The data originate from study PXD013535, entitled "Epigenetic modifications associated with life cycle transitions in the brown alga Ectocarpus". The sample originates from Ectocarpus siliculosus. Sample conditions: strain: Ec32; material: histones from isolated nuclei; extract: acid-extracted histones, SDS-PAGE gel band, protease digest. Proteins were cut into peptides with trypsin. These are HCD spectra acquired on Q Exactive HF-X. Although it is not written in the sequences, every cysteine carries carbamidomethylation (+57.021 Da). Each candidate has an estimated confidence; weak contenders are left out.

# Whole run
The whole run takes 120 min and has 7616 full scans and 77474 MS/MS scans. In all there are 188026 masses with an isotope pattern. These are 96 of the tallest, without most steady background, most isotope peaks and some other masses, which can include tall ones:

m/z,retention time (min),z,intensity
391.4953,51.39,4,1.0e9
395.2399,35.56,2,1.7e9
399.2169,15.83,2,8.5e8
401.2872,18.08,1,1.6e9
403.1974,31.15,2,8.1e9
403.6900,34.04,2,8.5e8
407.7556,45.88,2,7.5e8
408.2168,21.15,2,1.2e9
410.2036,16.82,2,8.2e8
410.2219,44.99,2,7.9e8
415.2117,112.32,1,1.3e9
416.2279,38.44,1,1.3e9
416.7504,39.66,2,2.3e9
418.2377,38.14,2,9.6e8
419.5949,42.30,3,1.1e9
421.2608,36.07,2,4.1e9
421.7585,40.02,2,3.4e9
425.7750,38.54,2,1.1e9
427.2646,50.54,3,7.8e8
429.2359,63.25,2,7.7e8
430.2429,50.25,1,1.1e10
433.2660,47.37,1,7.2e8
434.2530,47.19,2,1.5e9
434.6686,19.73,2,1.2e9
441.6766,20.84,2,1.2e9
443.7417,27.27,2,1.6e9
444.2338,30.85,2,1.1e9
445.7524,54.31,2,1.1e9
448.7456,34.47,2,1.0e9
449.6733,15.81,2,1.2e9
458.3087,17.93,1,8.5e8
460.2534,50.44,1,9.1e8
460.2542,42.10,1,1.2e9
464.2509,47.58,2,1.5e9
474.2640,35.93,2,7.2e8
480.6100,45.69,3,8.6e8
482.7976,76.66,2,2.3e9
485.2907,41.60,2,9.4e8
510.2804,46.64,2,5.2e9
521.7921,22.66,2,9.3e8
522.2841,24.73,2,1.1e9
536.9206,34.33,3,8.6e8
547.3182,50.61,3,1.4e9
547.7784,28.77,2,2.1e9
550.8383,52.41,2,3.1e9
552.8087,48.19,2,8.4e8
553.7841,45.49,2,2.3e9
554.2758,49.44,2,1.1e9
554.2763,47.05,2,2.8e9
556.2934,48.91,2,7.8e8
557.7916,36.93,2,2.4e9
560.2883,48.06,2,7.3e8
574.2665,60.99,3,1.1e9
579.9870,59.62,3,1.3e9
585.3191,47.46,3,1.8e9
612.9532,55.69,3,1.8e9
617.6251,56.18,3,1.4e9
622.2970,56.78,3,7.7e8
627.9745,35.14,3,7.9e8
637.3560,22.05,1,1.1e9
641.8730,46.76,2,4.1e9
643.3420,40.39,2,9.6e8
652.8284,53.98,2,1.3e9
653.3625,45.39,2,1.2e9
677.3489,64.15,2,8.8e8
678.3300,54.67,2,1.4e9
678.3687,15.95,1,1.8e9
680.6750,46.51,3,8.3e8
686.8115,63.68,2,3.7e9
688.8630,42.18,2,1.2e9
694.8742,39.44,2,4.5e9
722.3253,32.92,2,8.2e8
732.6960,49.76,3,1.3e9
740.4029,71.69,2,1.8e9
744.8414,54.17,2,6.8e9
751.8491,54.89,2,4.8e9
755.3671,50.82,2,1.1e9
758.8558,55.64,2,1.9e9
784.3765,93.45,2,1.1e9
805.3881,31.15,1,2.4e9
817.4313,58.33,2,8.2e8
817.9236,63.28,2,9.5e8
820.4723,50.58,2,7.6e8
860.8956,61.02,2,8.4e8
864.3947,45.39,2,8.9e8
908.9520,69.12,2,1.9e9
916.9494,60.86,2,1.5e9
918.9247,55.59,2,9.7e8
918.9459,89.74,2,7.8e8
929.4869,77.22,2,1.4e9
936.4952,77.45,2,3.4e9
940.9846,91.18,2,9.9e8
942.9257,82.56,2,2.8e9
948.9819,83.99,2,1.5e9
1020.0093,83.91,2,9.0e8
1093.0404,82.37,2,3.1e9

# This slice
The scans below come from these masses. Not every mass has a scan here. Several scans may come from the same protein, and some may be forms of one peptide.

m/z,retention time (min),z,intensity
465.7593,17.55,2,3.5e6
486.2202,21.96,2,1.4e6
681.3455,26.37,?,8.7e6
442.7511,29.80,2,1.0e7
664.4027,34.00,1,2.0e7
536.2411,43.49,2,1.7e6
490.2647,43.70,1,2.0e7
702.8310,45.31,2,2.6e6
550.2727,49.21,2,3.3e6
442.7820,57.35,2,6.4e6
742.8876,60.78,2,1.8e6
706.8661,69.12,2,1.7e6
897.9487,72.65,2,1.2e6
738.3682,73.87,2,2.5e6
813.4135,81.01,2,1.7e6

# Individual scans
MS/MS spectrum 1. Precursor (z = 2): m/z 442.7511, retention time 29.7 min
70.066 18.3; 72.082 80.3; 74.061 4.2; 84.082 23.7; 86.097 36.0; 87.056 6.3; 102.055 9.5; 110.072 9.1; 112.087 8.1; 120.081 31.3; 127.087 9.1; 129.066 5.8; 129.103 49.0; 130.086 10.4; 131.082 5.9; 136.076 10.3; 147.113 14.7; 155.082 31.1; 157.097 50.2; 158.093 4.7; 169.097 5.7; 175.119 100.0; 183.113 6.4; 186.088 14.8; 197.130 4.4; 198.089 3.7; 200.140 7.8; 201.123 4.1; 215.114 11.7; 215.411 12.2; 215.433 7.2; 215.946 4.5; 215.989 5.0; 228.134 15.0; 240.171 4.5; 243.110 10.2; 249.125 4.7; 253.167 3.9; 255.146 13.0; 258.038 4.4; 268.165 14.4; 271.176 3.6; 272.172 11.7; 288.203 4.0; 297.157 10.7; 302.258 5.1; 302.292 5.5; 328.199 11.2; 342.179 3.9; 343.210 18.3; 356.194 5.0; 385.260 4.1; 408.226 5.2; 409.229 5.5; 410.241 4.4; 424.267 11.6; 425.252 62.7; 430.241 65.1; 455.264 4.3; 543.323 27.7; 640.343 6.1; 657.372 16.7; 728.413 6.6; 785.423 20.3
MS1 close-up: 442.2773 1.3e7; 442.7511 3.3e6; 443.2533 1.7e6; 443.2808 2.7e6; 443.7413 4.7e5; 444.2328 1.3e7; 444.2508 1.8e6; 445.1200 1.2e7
Peptide: VGANLSAPR - almost certain
Fragment assignments:
- 70.066: imm. P
- 72.082: imm. V
- 86.097: imm. L/I
- 87.056: imm. N
- 112.087: imm. R-17
- 129.066: internal-GA
- 129.103: a2
- 157.097: b2
- 158.093: y1-17
- 169.097: internal-AP
- 175.119: y1
- 183.113: internal-LS-18
- 186.088: internal-AN
- 200.140: a3
- 201.123: internal-LS
- 228.134: b3
- 243.110: internal-GAN
- 255.146: y2-17
- 272.172: y2
- 342.179: b4
- 343.210: y3
- 356.194: y7-17^2+
- 430.241: y4
- 455.264: b5
- 543.323: y5
- 640.343: y6-17
- 657.372: y6
- 728.413: y7
- 785.423: y8

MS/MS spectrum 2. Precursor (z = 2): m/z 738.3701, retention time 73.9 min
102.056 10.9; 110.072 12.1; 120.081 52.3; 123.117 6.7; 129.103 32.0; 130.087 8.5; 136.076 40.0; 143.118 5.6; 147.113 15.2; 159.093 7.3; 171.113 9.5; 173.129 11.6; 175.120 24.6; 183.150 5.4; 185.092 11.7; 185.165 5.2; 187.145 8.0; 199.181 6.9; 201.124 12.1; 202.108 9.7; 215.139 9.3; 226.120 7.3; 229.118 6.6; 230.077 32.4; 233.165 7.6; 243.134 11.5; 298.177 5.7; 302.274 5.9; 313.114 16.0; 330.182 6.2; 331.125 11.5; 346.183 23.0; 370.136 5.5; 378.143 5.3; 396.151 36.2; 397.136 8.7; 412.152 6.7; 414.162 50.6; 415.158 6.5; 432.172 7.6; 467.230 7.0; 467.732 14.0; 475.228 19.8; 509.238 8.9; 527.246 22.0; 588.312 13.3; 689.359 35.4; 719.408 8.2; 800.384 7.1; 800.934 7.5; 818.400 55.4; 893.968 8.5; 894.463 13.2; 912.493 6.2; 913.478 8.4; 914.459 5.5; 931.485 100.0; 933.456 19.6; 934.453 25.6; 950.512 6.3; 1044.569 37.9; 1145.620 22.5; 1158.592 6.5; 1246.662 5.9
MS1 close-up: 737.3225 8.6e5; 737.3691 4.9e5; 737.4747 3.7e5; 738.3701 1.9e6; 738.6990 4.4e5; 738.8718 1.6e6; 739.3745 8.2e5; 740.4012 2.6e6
Peptide: DNTTILETLEGNR - almost certain
Fragment assignments:
- 102.056: imm. E
- 175.120: y1
- 187.145: internal-TI-28
- 215.139: internal-TI
- 230.077: b2
- 243.134: internal-LE
- 313.114: b3-18
- 331.125: b3
- 346.183: y3
- 414.162: b4-18
- 432.172: b4
- 475.228: y4
- 527.246: b5-18
- 588.312: y5
- 689.359: y6
- 800.384: y7-18
- 818.400: y7
- 913.478: y8-18
- 914.459: y8-17
- 931.485: y8
- 1044.569: y9
- 1145.620: y10
- 1246.662: y11

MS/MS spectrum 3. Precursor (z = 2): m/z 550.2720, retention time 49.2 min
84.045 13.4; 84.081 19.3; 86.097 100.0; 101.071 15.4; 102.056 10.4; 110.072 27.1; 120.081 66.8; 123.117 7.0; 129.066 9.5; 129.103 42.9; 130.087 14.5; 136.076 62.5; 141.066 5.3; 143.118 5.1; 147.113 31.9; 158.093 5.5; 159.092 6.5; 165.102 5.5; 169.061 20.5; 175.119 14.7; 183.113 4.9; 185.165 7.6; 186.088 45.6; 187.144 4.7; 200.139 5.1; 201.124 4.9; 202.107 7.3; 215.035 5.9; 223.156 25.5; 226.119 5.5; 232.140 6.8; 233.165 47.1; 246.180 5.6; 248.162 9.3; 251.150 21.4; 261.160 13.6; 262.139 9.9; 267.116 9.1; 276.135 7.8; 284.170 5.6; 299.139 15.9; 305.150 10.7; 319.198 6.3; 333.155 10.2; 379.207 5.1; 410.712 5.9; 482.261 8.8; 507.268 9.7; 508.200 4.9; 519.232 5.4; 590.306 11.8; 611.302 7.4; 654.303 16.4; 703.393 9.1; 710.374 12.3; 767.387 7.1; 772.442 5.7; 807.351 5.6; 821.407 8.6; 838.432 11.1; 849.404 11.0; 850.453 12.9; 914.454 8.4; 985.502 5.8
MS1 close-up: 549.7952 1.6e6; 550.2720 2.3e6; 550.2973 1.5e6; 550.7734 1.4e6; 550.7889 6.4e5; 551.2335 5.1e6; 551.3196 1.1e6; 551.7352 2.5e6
Peptide: GQFIM(+15.99)QFGR - almost certain
Fragment assignments:
- 84.045: imm. Q-17
- 86.097: imm. L/I
- 101.071: imm. Q
- 120.081: imm. F
- 158.093: a2
- 169.061: b2-17
- 175.119: y1
- 186.088: b2
- 232.140: y2
- 333.155: b3
- 379.207: y3
- 507.268: y4
- 590.306: y5-64
- 654.303: y5
- 703.393: y6-64
- 767.387: y6
- 850.453: y7-64
- 914.454: y7
Likely also present: IFQVEYATK (2+), giving y1 147.113, y2 248.162, b2 261.160, y3 319.198, y4 482.261, y5 611.302, y6 710.374, y7 838.432, y8 985.502

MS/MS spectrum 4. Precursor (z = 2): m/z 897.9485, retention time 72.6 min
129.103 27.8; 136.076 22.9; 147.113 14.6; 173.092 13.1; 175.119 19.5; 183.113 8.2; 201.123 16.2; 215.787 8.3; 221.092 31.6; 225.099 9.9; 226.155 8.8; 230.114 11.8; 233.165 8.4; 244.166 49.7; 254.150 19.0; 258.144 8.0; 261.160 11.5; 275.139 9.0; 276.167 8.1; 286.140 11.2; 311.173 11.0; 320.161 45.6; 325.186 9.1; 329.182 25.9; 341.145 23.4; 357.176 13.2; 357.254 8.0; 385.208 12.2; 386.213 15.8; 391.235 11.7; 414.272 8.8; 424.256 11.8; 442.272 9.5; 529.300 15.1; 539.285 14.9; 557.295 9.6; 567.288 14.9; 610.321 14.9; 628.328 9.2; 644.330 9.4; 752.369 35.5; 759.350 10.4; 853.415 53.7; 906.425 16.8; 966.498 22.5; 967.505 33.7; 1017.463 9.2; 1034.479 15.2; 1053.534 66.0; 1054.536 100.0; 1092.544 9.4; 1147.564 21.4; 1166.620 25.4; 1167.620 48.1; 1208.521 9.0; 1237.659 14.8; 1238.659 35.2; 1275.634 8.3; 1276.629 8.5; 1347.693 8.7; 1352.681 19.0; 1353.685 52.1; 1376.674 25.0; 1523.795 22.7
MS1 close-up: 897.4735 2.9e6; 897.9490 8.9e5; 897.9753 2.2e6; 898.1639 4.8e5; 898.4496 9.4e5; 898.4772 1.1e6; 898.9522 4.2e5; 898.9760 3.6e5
Peptide: YGVVTQLQFDDGDIPK - almost certain
Fragment assignments:
- 129.103: y1-18
- 136.076: imm. Y
- 147.113: y1
- 221.092: b2
- 226.155: y2-18
- 244.166: y2
- 286.140: internal-GDI
- 311.173: internal-VTQ-18
- 320.161: b3
- 329.182: internal-VTQ
- 357.254: y3
- 529.300: y5
- 644.330: y6
- 759.350: y7
- 906.425: y8
- 1017.463: y9-17
- 1034.479: y9
- 1147.564: y10
- 1275.634: y11
- 1276.629: y11 isotope
- 1376.674: y12

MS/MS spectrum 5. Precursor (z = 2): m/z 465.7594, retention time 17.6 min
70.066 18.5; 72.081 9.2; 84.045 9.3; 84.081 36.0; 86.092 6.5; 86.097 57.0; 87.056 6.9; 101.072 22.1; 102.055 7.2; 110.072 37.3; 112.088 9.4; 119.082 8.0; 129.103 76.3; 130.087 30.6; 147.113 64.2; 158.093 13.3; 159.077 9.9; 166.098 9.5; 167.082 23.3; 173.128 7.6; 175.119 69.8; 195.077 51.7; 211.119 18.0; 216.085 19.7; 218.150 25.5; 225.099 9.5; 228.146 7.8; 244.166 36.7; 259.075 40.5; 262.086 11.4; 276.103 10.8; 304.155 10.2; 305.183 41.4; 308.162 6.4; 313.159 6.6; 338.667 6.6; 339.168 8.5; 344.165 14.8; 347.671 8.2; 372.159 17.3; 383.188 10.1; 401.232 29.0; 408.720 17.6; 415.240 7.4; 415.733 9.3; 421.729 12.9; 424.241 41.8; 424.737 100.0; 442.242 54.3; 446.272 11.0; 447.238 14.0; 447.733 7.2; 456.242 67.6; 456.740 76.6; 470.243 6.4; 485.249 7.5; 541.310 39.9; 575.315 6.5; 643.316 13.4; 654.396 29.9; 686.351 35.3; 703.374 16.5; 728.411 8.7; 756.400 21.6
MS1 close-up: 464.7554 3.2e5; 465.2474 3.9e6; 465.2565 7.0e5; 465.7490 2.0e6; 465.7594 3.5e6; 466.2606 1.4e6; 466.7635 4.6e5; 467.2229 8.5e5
Peptide: ARQESALR - almost certain
Fragment assignments:
- 84.045: imm. E-18
- 86.097: imm. L/I
- 101.072: imm. Q
- 102.055: imm. E
- 112.088: imm. R-17
- 158.093: y1-17
- 175.119: y1
- 211.119: b2-17
- 228.146: b2
- 313.159: b6-18^2+
- 421.729: y7-17^2+
- 446.272: y4
- 485.249: b4
- 575.315: y5
- 643.316: b6
- 686.351: y6-17
- 703.374: y6
- 756.400: b7
Likely also present: QM(+15.99)IVHSAK (2+), giving y1 147.113, y2 218.150, b2 276.103, y3 305.183, y4 442.242, y5 541.310, y6 654.396

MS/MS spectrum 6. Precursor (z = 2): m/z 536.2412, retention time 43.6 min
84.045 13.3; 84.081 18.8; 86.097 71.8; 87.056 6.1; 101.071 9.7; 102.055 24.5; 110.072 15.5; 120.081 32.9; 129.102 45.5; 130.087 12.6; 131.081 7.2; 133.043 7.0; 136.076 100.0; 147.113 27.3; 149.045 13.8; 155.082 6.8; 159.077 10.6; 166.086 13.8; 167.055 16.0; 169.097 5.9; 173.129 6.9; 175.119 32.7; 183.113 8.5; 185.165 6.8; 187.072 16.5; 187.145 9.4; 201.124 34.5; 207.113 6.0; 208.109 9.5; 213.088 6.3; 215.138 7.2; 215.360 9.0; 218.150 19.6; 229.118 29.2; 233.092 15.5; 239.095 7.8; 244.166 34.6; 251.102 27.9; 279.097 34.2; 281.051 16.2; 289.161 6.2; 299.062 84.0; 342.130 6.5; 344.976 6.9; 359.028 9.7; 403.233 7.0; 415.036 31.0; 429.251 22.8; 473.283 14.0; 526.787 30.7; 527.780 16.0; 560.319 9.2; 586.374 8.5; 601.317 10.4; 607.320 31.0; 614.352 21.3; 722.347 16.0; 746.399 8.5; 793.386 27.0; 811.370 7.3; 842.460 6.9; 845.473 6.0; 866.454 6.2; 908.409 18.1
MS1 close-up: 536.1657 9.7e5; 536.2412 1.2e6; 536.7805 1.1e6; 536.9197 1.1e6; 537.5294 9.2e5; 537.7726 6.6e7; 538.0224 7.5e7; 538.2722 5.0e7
Peptide: YDADGFVER - almost certain
Fragment assignments:
- 84.045: imm. E-18
- 102.055: imm. E
- 120.081: imm. F
- 136.076: imm. Y
- 175.119: y1
- 251.102: a2
- 279.097: b2
- 403.233: y3
- 607.320: y5
- 722.347: y6
- 793.386: y7
- 908.409: y8

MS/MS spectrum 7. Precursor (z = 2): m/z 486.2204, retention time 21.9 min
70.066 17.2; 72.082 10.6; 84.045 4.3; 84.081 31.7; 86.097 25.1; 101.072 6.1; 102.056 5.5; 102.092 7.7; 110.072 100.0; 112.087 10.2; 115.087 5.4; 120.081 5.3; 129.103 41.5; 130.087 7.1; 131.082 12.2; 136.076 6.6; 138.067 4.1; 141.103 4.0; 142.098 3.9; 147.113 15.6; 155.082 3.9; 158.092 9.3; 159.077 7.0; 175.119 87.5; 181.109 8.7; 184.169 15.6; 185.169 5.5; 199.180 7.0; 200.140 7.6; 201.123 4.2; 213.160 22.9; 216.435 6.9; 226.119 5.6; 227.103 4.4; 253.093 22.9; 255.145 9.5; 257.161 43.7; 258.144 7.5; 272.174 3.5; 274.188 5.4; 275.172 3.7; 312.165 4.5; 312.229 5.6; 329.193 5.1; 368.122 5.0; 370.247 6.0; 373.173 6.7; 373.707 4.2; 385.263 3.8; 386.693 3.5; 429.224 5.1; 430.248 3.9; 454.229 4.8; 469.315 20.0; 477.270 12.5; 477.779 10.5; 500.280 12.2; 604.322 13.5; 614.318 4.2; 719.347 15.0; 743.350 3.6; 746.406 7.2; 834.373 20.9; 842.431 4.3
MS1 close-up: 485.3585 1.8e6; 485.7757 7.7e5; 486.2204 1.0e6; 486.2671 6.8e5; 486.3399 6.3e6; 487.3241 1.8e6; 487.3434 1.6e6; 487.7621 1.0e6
Peptide: HDDFQGPR - almost certain
Fragment assignments:
- 70.066: imm. P
- 84.045: imm. Q-17
- 101.072: imm. Q
- 110.072: imm. H
- 112.087: imm. R-17
- 120.081: imm. F
- 158.092: y1-17
- 175.119: y1
- 253.093: b2
- 255.145: y2-17
- 272.174: y2
- 312.165: y3-17
- 329.193: y3
- 368.122: b3
- 604.322: y5
- 719.347: y6
- 834.373: y7

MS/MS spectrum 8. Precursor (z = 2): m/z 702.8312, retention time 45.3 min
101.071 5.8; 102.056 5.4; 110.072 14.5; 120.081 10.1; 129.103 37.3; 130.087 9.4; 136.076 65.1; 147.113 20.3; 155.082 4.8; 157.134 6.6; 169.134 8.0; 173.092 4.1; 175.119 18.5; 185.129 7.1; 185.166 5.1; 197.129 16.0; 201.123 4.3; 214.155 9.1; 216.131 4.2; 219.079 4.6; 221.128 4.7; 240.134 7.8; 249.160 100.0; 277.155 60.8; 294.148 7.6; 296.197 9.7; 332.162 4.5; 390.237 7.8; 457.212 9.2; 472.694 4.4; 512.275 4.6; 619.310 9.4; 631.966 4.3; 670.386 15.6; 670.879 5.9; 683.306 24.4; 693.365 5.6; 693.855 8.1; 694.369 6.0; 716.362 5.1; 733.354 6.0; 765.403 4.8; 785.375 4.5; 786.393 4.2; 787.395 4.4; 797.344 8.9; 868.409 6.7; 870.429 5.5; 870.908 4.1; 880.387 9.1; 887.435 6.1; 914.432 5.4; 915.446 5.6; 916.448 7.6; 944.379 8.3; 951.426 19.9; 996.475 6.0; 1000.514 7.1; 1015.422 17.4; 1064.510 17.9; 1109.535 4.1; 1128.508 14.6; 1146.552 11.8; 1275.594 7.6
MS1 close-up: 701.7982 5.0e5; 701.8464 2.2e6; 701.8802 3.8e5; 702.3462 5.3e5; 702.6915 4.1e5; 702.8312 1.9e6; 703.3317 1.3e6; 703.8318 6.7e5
Peptide: YIIAM(+15.99)NPEYM(+15.99)K - almost certain
Fragment assignments:
- 102.056: imm. E
- 129.103: y1-18
- 130.087: y1-17
- 136.076: imm. Y
- 147.113: y1
- 157.134: internal-IA-28
- 185.129: internal-IA
- 219.079: internal-AM(+15.99)
- 249.160: a2
- 277.155: b2
- 294.148: y2
- 332.162: internal-IAM(+15.99)
- 390.237: b3
- 457.212: y3
- 472.694: y7^2+
- 619.310: y5-64
- 683.306: y5
- 733.354: y6-64
- 797.344: y6
- 880.387: y7-64
- 944.379: y7
- 951.426: y8-64
- 1015.422: y8
- 1064.510: y9-64
- 1128.508: y9

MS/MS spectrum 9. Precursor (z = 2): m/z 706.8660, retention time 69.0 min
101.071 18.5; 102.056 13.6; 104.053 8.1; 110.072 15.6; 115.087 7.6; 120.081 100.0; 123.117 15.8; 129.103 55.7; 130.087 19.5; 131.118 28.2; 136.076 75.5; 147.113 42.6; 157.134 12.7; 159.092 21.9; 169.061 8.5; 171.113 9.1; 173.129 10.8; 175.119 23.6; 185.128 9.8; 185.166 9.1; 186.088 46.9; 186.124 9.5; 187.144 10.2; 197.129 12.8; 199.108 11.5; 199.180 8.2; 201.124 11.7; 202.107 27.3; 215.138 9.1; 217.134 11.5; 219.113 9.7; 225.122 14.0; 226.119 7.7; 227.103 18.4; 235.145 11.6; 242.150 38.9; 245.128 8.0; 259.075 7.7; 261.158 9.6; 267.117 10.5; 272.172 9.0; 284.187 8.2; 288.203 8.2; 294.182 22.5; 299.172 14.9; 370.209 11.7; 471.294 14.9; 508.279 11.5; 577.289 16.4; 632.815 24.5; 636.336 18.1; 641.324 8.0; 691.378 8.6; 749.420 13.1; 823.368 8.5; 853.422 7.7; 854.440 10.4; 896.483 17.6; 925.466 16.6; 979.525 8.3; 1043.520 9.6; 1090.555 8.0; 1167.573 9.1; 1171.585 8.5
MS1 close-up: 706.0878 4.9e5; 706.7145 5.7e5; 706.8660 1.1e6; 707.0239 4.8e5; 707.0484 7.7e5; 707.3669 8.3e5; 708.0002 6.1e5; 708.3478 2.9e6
Peptide: LQQM(+15.99)FIQDVFK - almost certain
Fragment assignments:
- 101.071: imm. Q
- 104.053: imm. M
- 120.081: imm. F
- 129.103: y1-18
- 130.087: y1-17
- 147.113: y1
- 225.122: b2-17
- 242.150: b2
- 294.182: y2
- 370.209: b3
- 508.279: y4
- 577.289: y9-18^2+
- 636.336: y5
- 641.324: y10-18^2+
- 749.420: y6
- 896.483: y7
- 979.525: y8-64
- 1043.520: y8
- 1171.585: y9

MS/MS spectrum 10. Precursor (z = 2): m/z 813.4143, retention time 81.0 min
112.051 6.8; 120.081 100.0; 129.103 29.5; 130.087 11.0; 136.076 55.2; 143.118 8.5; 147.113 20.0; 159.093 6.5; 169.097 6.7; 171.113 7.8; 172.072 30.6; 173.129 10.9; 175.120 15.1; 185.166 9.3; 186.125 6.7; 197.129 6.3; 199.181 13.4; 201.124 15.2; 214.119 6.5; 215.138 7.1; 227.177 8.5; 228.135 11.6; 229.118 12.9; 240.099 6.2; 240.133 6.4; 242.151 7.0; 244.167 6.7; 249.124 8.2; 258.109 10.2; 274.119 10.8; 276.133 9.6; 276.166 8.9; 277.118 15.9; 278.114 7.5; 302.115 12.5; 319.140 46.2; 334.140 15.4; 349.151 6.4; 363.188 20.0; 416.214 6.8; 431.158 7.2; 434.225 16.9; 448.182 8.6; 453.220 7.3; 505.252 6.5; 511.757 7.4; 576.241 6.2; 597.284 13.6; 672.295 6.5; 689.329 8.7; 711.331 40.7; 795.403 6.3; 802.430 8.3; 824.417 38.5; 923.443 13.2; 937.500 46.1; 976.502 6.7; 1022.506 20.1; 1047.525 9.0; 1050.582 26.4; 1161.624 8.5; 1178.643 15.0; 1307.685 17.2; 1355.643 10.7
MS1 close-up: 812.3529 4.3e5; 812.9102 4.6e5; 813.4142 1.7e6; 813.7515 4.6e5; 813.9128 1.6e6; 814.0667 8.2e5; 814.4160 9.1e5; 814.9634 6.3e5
Peptide: NGFEQLLINYASEK - almost certain
Fragment assignments:
- 120.081: imm. F
- 129.103: y1-18
- 130.087: y1-17
- 136.076: imm. Y
- 147.113: y1
- 172.072: b2
- 199.181: internal-LL-28
- 227.177: internal-LL
- 228.135: internal-IN
- 240.099: internal-EQ-18
- 242.151: internal-QL
- 249.124: internal-FE-28
- 258.109: internal-EQ
- 277.118: internal-FE
- 278.114: internal-NY
- 302.115: b3-17
- 319.140: b3
- 334.140: internal-GFE
- 349.151: internal-NYA
- 363.188: y3
- 416.214: y4-18
- 431.158: b4-17
- 434.225: y4
- 448.182: b4
- 576.241: b5
- 597.284: y5
- 672.295: b6-17
- 689.329: b6
- 711.331: y6
- 824.417: y7
- 937.500: y8
- 1050.582: y9
- 1161.624: y10-17
- 1178.643: y10
- 1307.685: y11

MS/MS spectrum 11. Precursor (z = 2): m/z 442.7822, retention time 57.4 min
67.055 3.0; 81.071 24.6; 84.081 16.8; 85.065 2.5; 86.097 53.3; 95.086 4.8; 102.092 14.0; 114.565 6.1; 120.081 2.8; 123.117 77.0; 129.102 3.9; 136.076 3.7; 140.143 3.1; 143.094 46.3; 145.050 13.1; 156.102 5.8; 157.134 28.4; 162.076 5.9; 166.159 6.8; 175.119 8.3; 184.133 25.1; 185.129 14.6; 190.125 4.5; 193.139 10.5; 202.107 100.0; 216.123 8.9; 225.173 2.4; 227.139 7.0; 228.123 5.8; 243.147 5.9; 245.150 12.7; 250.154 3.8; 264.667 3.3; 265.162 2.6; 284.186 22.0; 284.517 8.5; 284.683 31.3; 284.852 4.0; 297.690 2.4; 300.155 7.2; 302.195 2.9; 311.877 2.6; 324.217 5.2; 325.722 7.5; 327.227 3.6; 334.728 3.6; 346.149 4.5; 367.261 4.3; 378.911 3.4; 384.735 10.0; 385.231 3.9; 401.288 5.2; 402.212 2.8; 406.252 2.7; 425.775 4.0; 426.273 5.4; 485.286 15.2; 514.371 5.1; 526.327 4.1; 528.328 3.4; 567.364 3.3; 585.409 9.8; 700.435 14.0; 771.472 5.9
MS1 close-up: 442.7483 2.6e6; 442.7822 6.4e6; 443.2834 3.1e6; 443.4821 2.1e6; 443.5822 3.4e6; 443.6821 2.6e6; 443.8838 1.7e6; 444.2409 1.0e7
Peptide: LADALLIR - almost certain
Fragment assignments:
- 86.097: imm. L/I
- 157.134: a2
- 175.119: y1
- 185.129: b2
- 300.155: b3
- 401.288: y3
- 514.371: y4
- 585.409: y5
- 700.435: y6
- 771.472: y7

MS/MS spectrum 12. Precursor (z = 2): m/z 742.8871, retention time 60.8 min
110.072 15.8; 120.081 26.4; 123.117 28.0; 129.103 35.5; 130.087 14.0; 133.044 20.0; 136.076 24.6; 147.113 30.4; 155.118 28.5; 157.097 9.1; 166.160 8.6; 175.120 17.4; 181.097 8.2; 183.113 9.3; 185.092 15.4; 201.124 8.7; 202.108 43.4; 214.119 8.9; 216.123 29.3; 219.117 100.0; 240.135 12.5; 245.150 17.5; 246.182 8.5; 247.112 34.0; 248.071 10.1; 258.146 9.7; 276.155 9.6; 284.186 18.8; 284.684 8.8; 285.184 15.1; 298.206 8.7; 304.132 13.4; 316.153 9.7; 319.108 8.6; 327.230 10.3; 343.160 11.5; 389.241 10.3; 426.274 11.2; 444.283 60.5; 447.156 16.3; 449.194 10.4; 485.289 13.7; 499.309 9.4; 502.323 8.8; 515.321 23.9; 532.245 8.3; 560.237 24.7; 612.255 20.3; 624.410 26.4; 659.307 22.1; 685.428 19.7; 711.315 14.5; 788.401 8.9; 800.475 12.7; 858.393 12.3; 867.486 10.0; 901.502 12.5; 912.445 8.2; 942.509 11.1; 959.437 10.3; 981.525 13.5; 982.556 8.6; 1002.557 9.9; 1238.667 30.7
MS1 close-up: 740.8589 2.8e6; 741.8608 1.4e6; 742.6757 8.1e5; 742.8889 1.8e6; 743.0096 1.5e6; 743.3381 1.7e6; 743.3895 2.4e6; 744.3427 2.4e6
Peptide: M(+15.99)VGSLNTTYLLEK - almost certain
Fragment assignments:
- 129.103: y1-18
- 130.087: y1-17
- 136.076: imm. Y
- 147.113: y1
- 183.113: b2-64
- 219.117: a2
- 240.135: b3-64
- 247.112: b2
- 258.146: y2-18
- 276.155: y2
- 304.132: b3
- 389.241: y3
- 502.323: y4
- 867.486: y7
- 981.525: y8
- 1238.667: y11

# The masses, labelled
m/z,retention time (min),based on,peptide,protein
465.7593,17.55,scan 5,ARQESALR,Myosin motor domain-containing protein (D7FR52)
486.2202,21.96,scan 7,HDDFQGPR,Myosin motor domain-containing protein (D7FR52)
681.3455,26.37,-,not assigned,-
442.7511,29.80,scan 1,VGANLSAPR,Myosin motor domain-containing protein (D7FR52)
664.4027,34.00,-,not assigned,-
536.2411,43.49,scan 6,YDADGFVER,Myosin motor domain-containing protein (D7FR52)
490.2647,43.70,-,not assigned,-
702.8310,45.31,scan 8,YIIAM(+15.99)NPEYM(+15.99)K,Myosin motor domain-containing protein (D7FR52)
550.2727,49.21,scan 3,GQFIM(+15.99)QFGR,Myosin motor domain-containing protein (D7FR52)
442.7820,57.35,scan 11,LADALLIR,Myosin motor domain-containing protein (D7FR52)
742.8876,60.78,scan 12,M(+15.99)VGSLNTTYLLEK,Myosin motor domain-containing protein (D7FR52)
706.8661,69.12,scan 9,LQQM(+15.99)FIQDVFK,Myosin motor domain-containing protein (D7FR52)
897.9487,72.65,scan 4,YGVVTQLQFDDGDIPK,Myosin motor domain-containing protein (D7FR52)
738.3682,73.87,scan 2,DNTTILETLEGNR,Myosin motor domain-containing protein (D7FR52)
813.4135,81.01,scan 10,NGFEQLLINYASEK,Myosin motor domain-containing protein (D7FR52)

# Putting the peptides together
- Scans 1, 2, 3, 4, 5, 6, 7, 8, 9, 10, 11 and 12: 12 peptides of Myosin motor domain-containing protein (Esi_0021_0069, D7FR52). These scans cover residues 163-191, 397-421, 441-453, 509-517, 707-714, 787-794, 852-860, 920-930, 985-992 and 1067-1075 of its 1107 residues.